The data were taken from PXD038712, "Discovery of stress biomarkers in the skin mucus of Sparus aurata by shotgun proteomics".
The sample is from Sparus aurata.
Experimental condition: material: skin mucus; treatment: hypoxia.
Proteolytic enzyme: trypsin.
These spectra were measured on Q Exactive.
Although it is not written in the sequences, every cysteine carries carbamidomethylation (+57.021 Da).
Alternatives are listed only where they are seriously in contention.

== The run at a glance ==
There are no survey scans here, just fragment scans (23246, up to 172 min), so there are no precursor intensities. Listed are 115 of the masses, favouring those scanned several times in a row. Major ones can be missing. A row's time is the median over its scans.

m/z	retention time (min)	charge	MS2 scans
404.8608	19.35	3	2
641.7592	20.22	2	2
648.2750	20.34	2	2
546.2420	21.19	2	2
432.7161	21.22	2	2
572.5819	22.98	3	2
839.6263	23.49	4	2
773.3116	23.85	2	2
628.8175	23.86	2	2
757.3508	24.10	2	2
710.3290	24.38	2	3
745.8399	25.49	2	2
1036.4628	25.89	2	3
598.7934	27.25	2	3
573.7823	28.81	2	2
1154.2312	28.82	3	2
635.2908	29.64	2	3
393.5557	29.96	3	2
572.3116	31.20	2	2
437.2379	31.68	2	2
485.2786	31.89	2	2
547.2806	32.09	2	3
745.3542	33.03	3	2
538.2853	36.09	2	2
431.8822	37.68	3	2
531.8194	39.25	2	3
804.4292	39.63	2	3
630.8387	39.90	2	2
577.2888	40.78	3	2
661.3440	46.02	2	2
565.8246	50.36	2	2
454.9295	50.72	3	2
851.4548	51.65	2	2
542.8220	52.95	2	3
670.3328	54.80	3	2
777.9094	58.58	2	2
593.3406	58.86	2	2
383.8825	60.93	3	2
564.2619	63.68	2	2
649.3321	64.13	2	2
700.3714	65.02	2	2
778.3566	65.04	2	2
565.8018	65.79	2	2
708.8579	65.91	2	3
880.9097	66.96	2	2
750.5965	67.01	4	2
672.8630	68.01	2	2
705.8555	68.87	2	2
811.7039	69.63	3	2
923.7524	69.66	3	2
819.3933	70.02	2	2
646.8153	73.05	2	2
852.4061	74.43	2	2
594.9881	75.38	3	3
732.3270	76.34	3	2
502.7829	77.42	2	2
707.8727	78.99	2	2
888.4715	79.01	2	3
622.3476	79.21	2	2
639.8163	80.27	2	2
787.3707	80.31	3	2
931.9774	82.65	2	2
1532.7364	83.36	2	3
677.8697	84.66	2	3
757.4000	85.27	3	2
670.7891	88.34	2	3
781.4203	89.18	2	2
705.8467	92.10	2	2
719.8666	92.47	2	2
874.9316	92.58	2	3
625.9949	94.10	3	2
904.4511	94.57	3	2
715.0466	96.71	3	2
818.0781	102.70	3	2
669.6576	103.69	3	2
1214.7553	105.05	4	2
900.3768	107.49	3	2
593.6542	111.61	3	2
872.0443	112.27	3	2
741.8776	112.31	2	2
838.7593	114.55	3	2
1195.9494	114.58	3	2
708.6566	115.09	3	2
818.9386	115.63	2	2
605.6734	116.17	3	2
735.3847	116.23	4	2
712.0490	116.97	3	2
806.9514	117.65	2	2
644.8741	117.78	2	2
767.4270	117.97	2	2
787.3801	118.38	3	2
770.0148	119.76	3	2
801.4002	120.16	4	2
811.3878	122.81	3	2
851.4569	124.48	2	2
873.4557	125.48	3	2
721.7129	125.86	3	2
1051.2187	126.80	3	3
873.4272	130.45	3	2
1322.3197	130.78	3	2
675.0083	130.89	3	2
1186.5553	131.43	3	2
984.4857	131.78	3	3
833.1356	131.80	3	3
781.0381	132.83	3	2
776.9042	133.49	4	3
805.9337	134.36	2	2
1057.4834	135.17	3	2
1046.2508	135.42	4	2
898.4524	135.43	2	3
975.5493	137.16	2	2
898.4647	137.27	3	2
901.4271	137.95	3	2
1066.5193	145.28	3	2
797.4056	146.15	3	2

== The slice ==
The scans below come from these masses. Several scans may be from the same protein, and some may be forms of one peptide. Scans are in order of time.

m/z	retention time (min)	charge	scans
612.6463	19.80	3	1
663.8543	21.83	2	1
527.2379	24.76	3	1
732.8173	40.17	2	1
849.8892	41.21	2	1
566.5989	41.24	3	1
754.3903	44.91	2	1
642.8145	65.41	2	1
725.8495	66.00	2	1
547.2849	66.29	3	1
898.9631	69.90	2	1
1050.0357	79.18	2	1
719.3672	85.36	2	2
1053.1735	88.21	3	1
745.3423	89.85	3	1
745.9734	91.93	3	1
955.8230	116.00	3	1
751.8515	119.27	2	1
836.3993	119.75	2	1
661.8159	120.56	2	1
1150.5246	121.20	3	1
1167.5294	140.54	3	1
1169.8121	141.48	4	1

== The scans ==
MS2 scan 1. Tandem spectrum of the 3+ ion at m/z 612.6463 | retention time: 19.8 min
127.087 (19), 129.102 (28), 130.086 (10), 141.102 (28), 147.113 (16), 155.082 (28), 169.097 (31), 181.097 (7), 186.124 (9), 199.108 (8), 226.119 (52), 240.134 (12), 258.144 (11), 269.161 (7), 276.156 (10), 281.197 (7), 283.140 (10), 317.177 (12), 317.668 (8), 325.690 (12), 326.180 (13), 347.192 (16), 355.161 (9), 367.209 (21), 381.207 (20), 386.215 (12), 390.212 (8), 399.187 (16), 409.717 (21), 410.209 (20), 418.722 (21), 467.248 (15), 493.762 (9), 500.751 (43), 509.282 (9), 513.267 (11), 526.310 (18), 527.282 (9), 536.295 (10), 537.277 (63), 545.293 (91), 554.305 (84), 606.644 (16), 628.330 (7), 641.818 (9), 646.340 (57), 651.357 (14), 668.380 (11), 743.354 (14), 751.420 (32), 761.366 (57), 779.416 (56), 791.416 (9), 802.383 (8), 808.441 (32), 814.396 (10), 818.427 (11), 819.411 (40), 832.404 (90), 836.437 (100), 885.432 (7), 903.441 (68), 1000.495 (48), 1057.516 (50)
Leading candidate: QTRPAPQGPAADTPTAEK, probability 0.99
From: Zinc finger CCCH-type containing 11A (zc3h11a, A0A671UBU3)
Fragment assignments:
- 127.087: int(GP-28)
- 129.102: y1-18
- 130.086: y1-17
- 141.102: int(PA-28)
- 147.113: y1
- 155.082: int(GP)
- 169.097: int(PA)
- 181.097: int(TP-18)
- 199.108: int(TP)
- 226.119: int(PQ)
- 240.134: int(PAA)
- 258.144: y2-18
- 276.156: y2
- 283.140: int(PQG)
- 317.177: b6-18^2
- 317.668: b6-17^2
- 326.180: b6^2
- 347.192: y3
- 355.161: int(PAAD)
- 381.207: b7-18^2
- 386.215: b3
- 390.212: b7^2
- 399.187: int(PTAE)
- 409.717: b8-18^2
- 410.209: b8-17^2
- 418.722: b8^2
- 467.248: b9^2
- 493.762: b10-18^2
- 500.751: y10^2
- 526.310: a5
- 527.282: y5-18
- 536.295: b5-18
- 537.277: b5-17
- 545.293: y5
- 554.305: b5
- 606.644: precursor-18^3
- 628.330: y6-18
- 641.818: y13^2
- 646.340: y6
- 651.357: b6
- 743.354: y7-18
- 751.420: a7
- 761.366: y7
- 779.416: b7
- 808.441: a8
- 814.396: y8-18
- 818.427: b8-18
- 819.411: b8-17
- 832.404: y8
- 836.437: b8
- 885.432: y9-18
- 903.441: y9
- 1000.495: y10
- 1057.516: y11

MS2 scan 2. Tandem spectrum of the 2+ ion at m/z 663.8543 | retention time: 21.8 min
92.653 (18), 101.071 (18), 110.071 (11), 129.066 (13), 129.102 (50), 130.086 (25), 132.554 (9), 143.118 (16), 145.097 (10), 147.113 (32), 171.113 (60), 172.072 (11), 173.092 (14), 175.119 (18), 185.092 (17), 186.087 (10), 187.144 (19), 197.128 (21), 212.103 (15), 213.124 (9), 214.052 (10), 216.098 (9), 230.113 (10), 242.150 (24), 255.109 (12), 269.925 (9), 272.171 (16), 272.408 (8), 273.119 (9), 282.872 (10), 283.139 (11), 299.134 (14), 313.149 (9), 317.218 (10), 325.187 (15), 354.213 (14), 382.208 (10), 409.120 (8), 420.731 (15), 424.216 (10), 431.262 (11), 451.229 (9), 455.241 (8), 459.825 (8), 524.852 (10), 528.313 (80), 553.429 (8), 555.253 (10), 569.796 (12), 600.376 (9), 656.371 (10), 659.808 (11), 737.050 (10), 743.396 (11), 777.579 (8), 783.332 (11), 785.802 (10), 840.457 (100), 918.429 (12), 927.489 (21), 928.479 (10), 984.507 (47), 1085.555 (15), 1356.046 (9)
Leading candidate: LGATGSPSQPNAVK, probability 0.99
From: RNA binding motif protein 25b (RBM25, A0A671U943)
Fragment assignments:
- 101.071: imm. Q
- 129.066: int(GA)
- 129.102: y1-18
- 130.086: y1-17
- 143.118: a2
- 145.097: int(AT-28)
- 147.113: y1
- 171.113: b2
- 173.092: int(AT)
- 185.092: int(SP)
- 186.087: int(NA)
- 212.103: int(PN)
- 216.098: int(SQ)
- 230.113: int(GAT)
- 242.150: b3
- 283.139: int(PNA)
- 313.149: int(PSQ)
- 317.218: y3
- 325.187: b4-18
- 382.208: b5-18
- 420.731: y8^2
- 431.262: y4
- 455.241: y9-18^2
- 528.313: y5
- 569.796: y12-18^2
- 656.371: y6
- 743.396: y7
- 840.457: y8
- 927.489: y9
- 984.507: y10
- 1085.555: y11

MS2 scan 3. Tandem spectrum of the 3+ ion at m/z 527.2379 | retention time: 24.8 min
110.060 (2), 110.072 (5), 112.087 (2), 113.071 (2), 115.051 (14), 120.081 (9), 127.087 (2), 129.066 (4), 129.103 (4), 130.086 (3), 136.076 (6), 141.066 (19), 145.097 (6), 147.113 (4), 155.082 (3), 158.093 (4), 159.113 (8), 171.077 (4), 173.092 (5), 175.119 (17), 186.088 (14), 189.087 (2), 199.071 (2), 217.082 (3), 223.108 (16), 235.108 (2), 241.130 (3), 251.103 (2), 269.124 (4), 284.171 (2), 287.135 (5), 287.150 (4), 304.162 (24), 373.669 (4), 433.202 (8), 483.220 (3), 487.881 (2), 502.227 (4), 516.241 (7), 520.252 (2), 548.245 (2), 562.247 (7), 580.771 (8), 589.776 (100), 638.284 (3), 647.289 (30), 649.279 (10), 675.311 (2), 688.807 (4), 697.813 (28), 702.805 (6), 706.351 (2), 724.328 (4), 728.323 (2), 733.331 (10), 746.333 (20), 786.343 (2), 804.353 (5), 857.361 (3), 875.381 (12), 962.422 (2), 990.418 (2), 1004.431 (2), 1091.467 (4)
Leading candidate: GGATDFREPSEEER, probability 0.99
From: Eukaryotic translation initiation factor 4H (EIF4H, A0A671TVN6)
Fragment assignments:
- 112.087: imm. R-17
- 115.051: b2
- 120.081: imm. F
- 129.066: int(GA)
- 145.097: int(AT-28)
- 155.082: int(AT-18)
- 158.093: a3
- 173.092: int(AT)
- 175.119: y1
- 186.088: b3
- 189.087: int(TD-28)
- 199.071: int(TD-18)
- 217.082: int(TD)
- 269.124: b4-18
- 287.135: b4
- 304.162: y2
- 373.669: y6^2
- 433.202: y3
- 516.241: y8^2
- 520.252: int(TDFR)
- 548.245: int(DFRE)
- 562.247: y4
- 580.771: y9-18^2
- 589.776: y9^2
- 638.284: y10-18^2
- 647.289: y10^2
- 649.279: y5
- 688.807: y11-18^2
- 697.813: y11^2
- 724.328: y12-18^2
- 728.323: y6-18
- 733.331: y12^2
- 746.333: y6
- 857.361: y7-18
- 875.381: y7

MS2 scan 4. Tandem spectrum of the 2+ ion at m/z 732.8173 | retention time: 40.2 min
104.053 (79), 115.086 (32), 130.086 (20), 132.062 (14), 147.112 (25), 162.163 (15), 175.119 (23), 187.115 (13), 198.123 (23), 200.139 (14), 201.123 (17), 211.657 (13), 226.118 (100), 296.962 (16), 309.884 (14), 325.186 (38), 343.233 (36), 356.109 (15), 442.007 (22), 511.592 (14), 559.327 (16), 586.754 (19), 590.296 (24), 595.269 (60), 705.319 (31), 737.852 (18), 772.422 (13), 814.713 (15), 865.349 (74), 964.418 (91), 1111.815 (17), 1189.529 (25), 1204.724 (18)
Leading candidate: SGMPQVCDSCPVK, probability 0.99
From: Si:ch211-210b2.2 (LOC115569421, A0A671TIB5)
Fragment assignments:
- 104.053: imm. M
- 130.086: y1-17
- 147.112: y1
- 198.123: int(PQ-28)
- 226.118: int(PQ)
- 325.186: int(PQV)
- 343.233: y3
- 586.754: y10-17^2
- 590.296: y5
- 595.269: y10^2
- 705.319: y6
- 865.349: y7
- 964.418: y8
- 1189.529: y10

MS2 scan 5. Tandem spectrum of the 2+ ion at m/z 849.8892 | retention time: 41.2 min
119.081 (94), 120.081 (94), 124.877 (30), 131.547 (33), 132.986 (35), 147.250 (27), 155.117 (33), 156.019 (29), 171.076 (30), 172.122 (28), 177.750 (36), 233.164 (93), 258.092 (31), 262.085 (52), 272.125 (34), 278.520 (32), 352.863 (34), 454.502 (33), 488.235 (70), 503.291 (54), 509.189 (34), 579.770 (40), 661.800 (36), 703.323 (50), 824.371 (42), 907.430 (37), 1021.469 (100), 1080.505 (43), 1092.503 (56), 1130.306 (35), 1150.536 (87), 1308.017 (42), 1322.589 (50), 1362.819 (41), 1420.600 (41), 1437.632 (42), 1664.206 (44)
Leading candidate: FLDETANMSADERAK at M+1, probability 0.85
From: Ubiquitin carboxyl-terminal hydrolase (UCHL1, A0A671YXK2)
Fragment assignments:
- 120.081: imm. F
- 233.164: a2
- 503.291: y4
- 661.800: y12^2
- 907.430: y8
- 1021.469: y9
- 1092.503: y10
- 1322.589: y12
- 1420.600: y13-17
- 1437.632: y13

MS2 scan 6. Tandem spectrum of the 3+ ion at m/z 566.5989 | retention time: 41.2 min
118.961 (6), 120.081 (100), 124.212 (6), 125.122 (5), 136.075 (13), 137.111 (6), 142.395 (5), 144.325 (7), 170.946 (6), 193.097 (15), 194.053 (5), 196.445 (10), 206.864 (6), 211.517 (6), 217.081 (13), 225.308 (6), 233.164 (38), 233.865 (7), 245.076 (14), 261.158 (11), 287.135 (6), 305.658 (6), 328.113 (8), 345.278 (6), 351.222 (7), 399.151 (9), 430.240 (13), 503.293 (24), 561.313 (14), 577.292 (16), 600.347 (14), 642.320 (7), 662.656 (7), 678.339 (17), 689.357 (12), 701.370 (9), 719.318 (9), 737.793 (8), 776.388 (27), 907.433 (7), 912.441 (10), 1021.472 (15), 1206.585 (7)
Leading candidate: FLDETANMSADERAK, probability 0.90
From: Ubiquitin carboxyl-terminal hydrolase (UCHL1, A0A671YXK2)
Fragment assignments:
- 120.081: imm. F
- 217.081: int(DE-28)
- 233.164: a2
- 245.076: int(DE)
- 261.158: b2
- 287.135: int(TAN)
- 503.293: y4
- 689.357: y6
- 719.318: y13^2
- 776.388: y7
- 907.433: y8
- 1021.472: y9

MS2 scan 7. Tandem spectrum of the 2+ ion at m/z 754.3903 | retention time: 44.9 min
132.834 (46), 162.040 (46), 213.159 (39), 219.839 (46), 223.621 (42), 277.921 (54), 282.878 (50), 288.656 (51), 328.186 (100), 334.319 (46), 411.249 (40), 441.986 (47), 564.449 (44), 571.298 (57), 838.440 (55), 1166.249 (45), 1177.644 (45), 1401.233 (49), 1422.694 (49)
Leading candidate: VLDINDNHPTLEK, probability 0.90
From: Uncharacterized LOC115591284 (LOC115591284, A0A671UTC1)
Fragment assignments:
- 213.159: b2
- 328.186: b3
- 838.440: y7

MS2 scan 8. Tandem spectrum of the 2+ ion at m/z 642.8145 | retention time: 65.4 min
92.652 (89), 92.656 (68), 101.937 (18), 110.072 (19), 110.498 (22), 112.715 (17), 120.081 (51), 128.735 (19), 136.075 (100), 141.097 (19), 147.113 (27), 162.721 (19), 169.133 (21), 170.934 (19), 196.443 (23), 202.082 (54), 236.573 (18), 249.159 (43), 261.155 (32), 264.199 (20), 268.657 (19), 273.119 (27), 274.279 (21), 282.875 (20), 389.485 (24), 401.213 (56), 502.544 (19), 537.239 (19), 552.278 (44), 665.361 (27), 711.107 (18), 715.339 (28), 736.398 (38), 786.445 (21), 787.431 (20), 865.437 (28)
Leading candidate: NSAFEALYQNK, probability 0.99
From: U5 small nuclear ribonucleoprotein 200 kDa helicase (SNRNP200, A0A671XRR3)
Fragment assignments:
- 120.081: imm. F
- 136.075: imm. Y
- 147.113: y1
- 202.082: b2
- 261.155: y2
- 273.119: b3
- 552.278: y4
- 665.361: y5
- 715.339: b7-18
- 736.398: y6
- 865.437: y7

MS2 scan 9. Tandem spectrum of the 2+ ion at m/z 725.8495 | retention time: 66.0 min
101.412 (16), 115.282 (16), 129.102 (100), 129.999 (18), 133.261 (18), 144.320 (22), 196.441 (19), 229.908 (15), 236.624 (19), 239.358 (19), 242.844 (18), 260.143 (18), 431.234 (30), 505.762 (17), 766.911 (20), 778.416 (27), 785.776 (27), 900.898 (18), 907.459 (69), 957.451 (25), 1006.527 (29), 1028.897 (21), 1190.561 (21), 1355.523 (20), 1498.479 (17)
Leading candidate: AGNDSVEAYIAGQR, probability 0.90
From: Uncharacterized LOC115588455 (LOC115588455, A0A671TVD5)
Fragment assignments:
- 431.234: y4
- 778.416: y7
- 907.459: y8
- 1006.527: y9
- 1190.561: y11-18

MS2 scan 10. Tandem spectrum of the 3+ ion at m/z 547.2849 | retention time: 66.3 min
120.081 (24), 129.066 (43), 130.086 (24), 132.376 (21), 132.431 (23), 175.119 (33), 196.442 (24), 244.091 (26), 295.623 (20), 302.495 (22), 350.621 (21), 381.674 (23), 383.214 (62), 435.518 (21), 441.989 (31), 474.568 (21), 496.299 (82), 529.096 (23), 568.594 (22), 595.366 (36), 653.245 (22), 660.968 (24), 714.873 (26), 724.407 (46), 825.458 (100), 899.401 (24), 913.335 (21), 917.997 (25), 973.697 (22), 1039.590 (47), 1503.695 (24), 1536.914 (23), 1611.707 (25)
Leading candidate: GAGTNEATITEVLAHR, probability 0.99
From: Annexin (ANXA4, A0A671WMU2)
Fragment assignments:
- 129.066: b2
- 175.119: y1
- 244.091: int(NE)
- 383.214: y3
- 496.299: y4
- 595.366: y5
- 724.407: y6
- 825.458: y7
- 899.401: b10-17
- 1039.590: y9

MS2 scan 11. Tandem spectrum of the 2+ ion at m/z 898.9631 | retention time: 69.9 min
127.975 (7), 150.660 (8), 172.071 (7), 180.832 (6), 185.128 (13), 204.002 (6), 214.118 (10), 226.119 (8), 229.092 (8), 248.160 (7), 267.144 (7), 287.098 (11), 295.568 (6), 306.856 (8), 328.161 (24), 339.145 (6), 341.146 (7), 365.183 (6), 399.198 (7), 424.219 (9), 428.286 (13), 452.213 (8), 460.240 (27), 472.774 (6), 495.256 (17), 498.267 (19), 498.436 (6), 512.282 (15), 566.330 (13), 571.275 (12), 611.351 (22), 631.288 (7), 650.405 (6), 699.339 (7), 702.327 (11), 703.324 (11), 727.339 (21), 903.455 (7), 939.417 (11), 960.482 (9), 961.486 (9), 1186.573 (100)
Leading candidate: IAVNNVPEGPAFQPDTK, probability 0.90
From: Uncharacterized LOC115591284 (LOC115591284, A0A671UTC1)
Fragment assignments:
- 185.128: b2
- 214.118: int(VN)
- 226.119: int(QP)
- 229.092: int(NN)
- 248.160: y2
- 328.161: int(VNN)
- 341.146: int(QPD)
- 399.198: int(AVNN)
- 452.213: int(PEGPA)
- 460.240: y4
- 495.256: b5-17
- 512.282: b5
- 571.275: y5-17
- 611.351: b6
- 903.455: y8
- 960.482: y9
- 961.486: y9 M+1
- 1186.573: y11

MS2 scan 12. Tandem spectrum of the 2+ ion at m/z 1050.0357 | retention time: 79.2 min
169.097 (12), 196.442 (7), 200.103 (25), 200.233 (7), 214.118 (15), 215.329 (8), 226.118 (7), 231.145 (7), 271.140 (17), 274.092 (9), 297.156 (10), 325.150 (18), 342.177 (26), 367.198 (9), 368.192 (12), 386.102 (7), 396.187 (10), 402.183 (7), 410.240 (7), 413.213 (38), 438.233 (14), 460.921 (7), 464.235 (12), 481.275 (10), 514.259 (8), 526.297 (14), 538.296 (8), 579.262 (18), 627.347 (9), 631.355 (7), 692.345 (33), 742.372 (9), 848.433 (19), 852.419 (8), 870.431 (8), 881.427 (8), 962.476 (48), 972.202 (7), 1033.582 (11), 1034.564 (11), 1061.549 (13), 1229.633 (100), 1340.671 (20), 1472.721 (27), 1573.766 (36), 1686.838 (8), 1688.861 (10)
Leading candidate: AAAQALTDQPAVNGVIDDTTK, probability 0.99
From: Dihydrolipoyllysine-residue succinyltransferase component of 2-oxoglutarate dehydrogenase complex, mitochondrial (DLST, A0A671V2Q1)
Fragment assignments:
- 169.097: int(PA)
- 200.103: int(AQ)
- 214.118: b3
- 226.118: int(QP)
- 271.140: int(AAQ)
- 297.156: int(QPA)
- 325.150: b4-17
- 342.177: b4
- 396.187: b5-17
- 413.213: b5
- 464.235: y4
- 526.297: b6
- 538.296: int(PAVNGV)
- 579.262: y5
- 627.347: b7
- 692.345: y6
- 742.372: b8
- 848.433: y8
- 852.419: b9-18
- 870.431: b9
- 962.476: y9
- 1061.549: y10
- 1229.633: y12
- 1340.671: y13-17
- 1472.721: y14
- 1573.766: y15
- 1686.838: y16

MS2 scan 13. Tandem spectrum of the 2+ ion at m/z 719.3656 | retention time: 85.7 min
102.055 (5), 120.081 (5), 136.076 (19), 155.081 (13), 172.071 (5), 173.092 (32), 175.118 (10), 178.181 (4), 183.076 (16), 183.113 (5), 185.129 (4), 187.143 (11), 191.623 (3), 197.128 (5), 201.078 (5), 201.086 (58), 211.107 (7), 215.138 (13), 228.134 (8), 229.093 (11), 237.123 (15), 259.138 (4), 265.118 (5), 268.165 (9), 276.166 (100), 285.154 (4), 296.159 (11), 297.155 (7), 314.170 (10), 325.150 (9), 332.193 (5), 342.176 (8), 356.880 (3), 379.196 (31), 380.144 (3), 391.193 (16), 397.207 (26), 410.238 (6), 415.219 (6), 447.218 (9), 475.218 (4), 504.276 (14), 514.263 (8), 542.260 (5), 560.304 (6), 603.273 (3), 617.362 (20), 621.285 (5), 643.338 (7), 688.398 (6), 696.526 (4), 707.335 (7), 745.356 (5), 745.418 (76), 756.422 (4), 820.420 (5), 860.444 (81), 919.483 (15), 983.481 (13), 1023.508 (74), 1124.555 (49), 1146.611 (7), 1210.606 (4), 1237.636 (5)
Leading candidate: EALTYDGALLDTR, probability 0.99
From: Eukaryotic translation initiation factor 4H (EIF4H, A0A671TVN6)
Fragment assignments:
- 102.055: a1
- 136.076: imm. Y
- 173.092: a2
- 175.118: y1
- 183.076: b2-18
- 185.129: int(AL)
- 187.143: int(LT-28)
- 197.128: int(LT-18)
- 201.086: b2
- 215.138: int(LT)
- 237.123: int(TY-28)
- 259.138: y2-17
- 265.118: int(TY)
- 276.166: y2
- 296.159: b3-18
- 314.170: b3
- 380.144: int(TYD)
- 391.193: y3
- 397.207: b4-18
- 415.219: b4
- 504.276: y4
- 617.362: y5
- 688.398: y6
- 745.418: y7
- 860.444: y8
- 1023.508: y9
- 1124.555: y10
- 1237.636: y11

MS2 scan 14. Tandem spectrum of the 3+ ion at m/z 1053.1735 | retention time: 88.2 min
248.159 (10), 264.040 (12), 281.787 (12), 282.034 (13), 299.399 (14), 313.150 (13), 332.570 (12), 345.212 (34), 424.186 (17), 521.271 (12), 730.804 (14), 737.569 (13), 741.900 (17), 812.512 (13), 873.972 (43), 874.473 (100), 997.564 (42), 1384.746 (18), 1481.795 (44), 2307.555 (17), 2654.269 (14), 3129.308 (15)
Leading candidate: QNSSTDDLLSSSPESQPGGTTAPTNVLQPTK, probability 0.60
From: Tyrosine-protein phosphatase non-receptor type 23 (PTPN23, A0A671VJB7), if the peptide is right
Fragment assignments:
- 248.159: y2
- 313.150: int(SQP)
- 345.212: y3
- 997.564: y9
- 1384.746: y14
- 1481.795: y15

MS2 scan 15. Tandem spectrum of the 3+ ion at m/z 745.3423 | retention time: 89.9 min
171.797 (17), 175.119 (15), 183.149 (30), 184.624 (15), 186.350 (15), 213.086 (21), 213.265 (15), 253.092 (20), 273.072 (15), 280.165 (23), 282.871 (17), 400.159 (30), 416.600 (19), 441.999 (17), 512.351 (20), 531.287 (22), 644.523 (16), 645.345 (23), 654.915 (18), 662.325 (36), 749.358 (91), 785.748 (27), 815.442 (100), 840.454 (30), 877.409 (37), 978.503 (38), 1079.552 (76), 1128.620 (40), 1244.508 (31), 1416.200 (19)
Leading candidate: IFCCHGGLSPDLQSMEQVR, probability 0.90
From: a variant or close relative of Serine/threonine-protein phosphatase (ppp1caa, A0A671Y8N4)
Fragment assignments:
- 175.119: y1
- 531.287: y4
- 662.325: y5
- 749.358: y6
- 877.409: y7
- 1244.508: b11

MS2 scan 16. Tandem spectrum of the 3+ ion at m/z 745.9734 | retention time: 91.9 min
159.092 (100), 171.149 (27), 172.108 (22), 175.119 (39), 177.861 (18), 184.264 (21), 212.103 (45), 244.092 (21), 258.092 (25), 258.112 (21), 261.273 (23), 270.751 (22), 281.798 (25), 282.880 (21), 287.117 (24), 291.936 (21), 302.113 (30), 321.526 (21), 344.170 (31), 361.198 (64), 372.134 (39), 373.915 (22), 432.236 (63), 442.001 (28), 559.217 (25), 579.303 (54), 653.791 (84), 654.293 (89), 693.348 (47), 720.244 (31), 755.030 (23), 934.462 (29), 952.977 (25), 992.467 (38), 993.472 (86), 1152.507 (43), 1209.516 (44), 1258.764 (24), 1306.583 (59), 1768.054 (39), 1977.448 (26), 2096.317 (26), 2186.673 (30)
Leading candidate: AGDWECPNPGCGNQNFAWR, probability 0.99
From: EWS RNA-binding protein 1b (ewsr1b, A0A671V4D0)
Fragment assignments:
- 159.092: imm. W
- 175.119: y1
- 212.103: int(PN)
- 244.092: b3
- 258.092: int(CP)
- 302.113: int(DW)
- 344.170: y2-17
- 361.198: y2
- 372.134: int(CPN)
- 432.236: y3
- 559.217: b5
- 579.303: y4
- 653.791: y11^2
- 654.293: y11^2 M+1
- 693.348: y5
- 992.467: y8
- 1152.507: y9
- 1209.516: y10
- 1306.583: y11

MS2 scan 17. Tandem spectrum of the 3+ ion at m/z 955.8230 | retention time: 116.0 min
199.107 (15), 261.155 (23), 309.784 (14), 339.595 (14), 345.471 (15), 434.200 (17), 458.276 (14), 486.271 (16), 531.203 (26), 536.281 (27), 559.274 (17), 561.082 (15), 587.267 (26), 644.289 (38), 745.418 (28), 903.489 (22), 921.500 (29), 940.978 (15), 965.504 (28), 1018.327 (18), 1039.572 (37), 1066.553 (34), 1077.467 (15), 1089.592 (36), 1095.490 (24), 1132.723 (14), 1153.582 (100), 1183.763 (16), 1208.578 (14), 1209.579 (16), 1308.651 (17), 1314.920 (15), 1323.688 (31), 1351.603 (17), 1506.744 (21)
Leading candidate: VLGPGPAESIPAPSSPTVLEEDSVQFNK, probability 0.60
From: RAB GTPase activating protein 1 like (RABGAP1L, A0A671V5M0), if the peptide is right
Fragment assignments:
- 261.155: y2
- 536.281: y4
- 903.489: b10-18
- 921.500: b10
- 1089.592: b12
- 1095.490: y9
- 1208.578: y10
- 1209.579: y10 M+1

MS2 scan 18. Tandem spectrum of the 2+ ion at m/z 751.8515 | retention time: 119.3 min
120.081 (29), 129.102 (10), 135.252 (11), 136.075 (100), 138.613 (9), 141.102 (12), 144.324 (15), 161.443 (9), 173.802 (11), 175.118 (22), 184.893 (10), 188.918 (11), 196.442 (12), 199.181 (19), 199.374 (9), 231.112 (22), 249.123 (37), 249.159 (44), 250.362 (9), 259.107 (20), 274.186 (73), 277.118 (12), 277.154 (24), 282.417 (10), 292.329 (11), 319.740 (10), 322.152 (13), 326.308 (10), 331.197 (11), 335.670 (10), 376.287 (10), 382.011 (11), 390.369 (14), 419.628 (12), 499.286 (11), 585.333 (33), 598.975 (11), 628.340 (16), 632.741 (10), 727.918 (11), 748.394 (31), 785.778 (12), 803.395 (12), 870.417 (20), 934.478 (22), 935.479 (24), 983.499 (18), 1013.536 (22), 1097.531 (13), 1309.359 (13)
Leading candidate: EFEYWYPVDVR, probability 0.99
From: Leucine--tRNA ligase, cytoplasmic (LARS1, A0A671UWT6)
Fragment assignments:
- 120.081: imm. F
- 136.075: imm. Y
- 175.118: y1
- 249.123: a2
- 259.107: b2-18
- 274.186: y2
- 277.118: b2
- 585.333: y5
- 748.394: y6
- 934.478: y7
- 935.479: y7 M+1
- 1097.531: y8

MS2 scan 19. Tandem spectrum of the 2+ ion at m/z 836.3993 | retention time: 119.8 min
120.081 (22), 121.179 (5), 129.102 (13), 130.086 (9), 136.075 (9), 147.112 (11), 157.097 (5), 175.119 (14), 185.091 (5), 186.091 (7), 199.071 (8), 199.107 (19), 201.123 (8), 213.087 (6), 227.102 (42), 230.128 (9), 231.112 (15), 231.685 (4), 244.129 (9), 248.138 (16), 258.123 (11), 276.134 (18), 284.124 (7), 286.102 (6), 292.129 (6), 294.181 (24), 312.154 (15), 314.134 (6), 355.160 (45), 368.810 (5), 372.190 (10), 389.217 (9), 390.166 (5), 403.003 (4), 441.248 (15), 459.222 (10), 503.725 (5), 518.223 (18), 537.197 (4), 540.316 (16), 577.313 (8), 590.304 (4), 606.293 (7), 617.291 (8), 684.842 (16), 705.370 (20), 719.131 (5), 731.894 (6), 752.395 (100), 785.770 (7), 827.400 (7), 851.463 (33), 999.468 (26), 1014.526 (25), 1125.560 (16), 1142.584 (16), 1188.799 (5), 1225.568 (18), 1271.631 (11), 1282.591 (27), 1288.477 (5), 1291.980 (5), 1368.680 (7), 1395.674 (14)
Leading candidate: ESSPEQYVPDVFFK, probability 0.99
From: Nuclear protein localization protein 4 homolog (NPLOC4, A0A671XHQ0)
Fragment assignments:
- 120.081: imm. F
- 129.102: y1-18
- 130.086: y1-17
- 136.075: imm. Y
- 147.112: y1
- 199.071: b2-18
- 286.102: b3-18
- 294.181: y2
- 312.154: int(VPD)
- 314.134: int(SPE)
- 355.160: int(PEQ)
- 441.248: y3
- 459.222: int(PDVF)
- 518.223: int(PEQY)
- 540.316: y4
- 606.293: int(PDVFF)
- 617.291: int(PEQYV)
- 684.842: y11^2
- 752.395: y6
- 851.463: y7
- 1014.526: y8
- 1125.560: y9-17
- 1142.584: y9
- 1271.631: y10
- 1368.680: y11

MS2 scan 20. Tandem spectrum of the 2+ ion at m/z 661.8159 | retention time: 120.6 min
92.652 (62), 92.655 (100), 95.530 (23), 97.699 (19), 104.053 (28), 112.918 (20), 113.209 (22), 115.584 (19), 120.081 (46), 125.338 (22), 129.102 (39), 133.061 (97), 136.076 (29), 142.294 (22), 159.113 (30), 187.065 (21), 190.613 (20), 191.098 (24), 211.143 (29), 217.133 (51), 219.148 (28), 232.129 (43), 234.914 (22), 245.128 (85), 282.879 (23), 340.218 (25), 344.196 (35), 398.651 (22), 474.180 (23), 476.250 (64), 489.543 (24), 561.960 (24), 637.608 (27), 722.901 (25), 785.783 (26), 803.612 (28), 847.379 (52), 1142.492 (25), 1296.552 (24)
Leading candidate: TQDEPLYPFVN, probability 0.90
From: Cystatin-B (LOC115570103, A0A671W695)
Fragment assignments:
- 120.081: imm. F
- 133.061: y1
- 136.076: imm. Y
- 232.129: y2
- 344.196: int(PFV)
- 474.180: b4
- 476.250: y4
- 847.379: b7

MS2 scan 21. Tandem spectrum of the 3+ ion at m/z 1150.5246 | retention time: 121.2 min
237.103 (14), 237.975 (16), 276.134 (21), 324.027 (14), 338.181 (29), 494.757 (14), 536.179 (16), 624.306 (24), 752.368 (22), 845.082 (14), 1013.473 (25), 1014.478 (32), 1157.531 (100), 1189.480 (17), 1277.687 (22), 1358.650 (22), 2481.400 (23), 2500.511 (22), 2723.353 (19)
Leading candidate: FQETNQSLTEMDNSYFLSRGSFNQGSAAYR at M+1, probability 0.50; FQETNQSLTEMDNSYFLSRGSFN[+0.9840]QGSAAYR, probability 0.10
The extra dalton could be deamidation or an isotope peak.
From: Uncharacterized LOC115591284 (LOC115591284, A0A671UTC1), if the peptide is right
Fragment assignments for the first candidate:
- 276.134: b2
- 338.181: y2
- 624.306: y6
- 752.368: y7
- 1013.473: y9
- 1014.478: y9 M+1
- 1157.531: y11

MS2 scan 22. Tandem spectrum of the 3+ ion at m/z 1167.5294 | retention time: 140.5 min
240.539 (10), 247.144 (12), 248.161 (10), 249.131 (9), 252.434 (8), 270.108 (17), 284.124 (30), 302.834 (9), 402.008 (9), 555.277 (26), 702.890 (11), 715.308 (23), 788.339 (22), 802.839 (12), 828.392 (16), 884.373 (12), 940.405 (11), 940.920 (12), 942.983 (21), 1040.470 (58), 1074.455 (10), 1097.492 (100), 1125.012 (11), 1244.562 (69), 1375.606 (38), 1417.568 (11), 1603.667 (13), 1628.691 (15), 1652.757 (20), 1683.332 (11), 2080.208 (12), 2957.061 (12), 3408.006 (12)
Leading candidate: VFPADLDQTAMHGESSYYIMFGPDICGYSTK, probability 0.90
From: Calreticulin (calr3b, A0A671YW03)
Fragment assignments:
- 247.144: b2
- 248.161: y2
- 270.108: int(GPD)
- 284.124: int(PAD)
- 555.277: y5
- 715.308: y6
- 828.392: y7
- 1040.470: y9
- 1097.492: y10
- 1244.562: y11
- 1375.606: y12

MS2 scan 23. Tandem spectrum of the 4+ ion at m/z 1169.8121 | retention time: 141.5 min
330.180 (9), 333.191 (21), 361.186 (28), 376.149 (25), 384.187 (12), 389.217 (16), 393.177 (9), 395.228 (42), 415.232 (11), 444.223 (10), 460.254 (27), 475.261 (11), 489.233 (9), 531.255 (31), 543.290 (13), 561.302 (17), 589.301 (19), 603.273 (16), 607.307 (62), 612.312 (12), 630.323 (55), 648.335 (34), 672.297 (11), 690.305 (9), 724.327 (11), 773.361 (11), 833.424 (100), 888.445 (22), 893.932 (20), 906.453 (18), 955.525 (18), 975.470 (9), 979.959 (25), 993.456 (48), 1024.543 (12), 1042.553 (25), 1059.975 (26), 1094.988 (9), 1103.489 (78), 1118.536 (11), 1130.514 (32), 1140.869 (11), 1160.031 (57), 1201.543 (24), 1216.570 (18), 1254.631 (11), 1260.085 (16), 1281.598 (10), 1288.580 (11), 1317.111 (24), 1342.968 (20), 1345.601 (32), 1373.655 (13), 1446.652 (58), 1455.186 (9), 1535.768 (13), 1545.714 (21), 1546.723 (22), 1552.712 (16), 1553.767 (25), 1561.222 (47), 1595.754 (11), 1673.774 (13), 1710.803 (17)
Leading candidate: unassigned

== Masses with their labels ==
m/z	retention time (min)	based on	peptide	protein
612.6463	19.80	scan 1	QTRPAPQGPAADTPTAEK	zc3h11a
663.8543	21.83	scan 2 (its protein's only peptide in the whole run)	LGATGSPSQPNAVK	RBM25 (rests on one peptide)
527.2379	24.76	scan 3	GGATDFREPSEEER	EIF4H
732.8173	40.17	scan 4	SGMPQVCDSCPVK	Si:ch211-210b2.2 (A0A671TIB5)
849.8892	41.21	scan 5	FLDETANMSADERAK at M+1	UCHL1
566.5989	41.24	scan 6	FLDETANMSADERAK	UCHL1
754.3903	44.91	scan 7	VLDINDNHPTLEK	Uncharacterized LOC115591284 (A0A671UTC1)
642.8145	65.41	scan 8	NSAFEALYQNK	SNRNP200
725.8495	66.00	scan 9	AGNDSVEAYIAGQR	Uncharacterized LOC115588455 (A0A671TVD5)
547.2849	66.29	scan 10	GAGTNEATITEVLAHR	ANXA4
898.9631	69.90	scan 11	IAVNNVPEGPAFQPDTK	Uncharacterized LOC115591284 (A0A671UTC1)
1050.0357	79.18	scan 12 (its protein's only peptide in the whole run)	AAAQALTDQPAVNGVIDDTTK	DLST (rests on one peptide)
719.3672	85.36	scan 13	EALTYDGALLDTR	EIF4H
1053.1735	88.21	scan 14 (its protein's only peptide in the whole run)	QNSSTDDLLSSSPESQPGGTTAPTNVLQPTK (uncertain)	PTPN23, if the peptide is right (rests on one peptide)
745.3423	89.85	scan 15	IFCCHGGLSPDLQSMEQVR	a variant or close relative of ppp1caa
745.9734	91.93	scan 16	AGDWECPNPGCGNQNFAWR	ewsr1b
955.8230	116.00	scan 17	VLGPGPAESIPAPSSPTVLEEDSVQFNK (uncertain)	RABGAP1L, if the peptide is right
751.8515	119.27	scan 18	EFEYWYPVDVR	LARS1
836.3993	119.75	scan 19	ESSPEQYVPDVFFK	NPLOC4
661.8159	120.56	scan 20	TQDEPLYPFVN	Cystatin-B (A0A671W695)
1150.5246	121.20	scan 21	FQETNQSLTEMDNSYFLSRGSFNQGSAAYR at M+1 (only a guess)	Uncharacterized LOC115591284 (A0A671UTC1), if the peptide is right
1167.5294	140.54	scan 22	VFPADLDQTAMHGESSYYIMFGPDICGYSTK	calr3b
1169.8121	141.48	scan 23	unknown	-

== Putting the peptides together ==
- Scans 3 and 13: 2 peptides of Eukaryotic translation initiation factor 4H (EIF4H, A0A671TVN6). These scans cover residues 100-112 and 222-235 of its 272 residues.
- Scans 7 and 11: 2 peptides of Uncharacterized LOC115591284 (LOC115591284, A0A671UTC1). These scans cover residues 247-259 and 495-511 of its 2029 residues. Scan 21 may belong here too.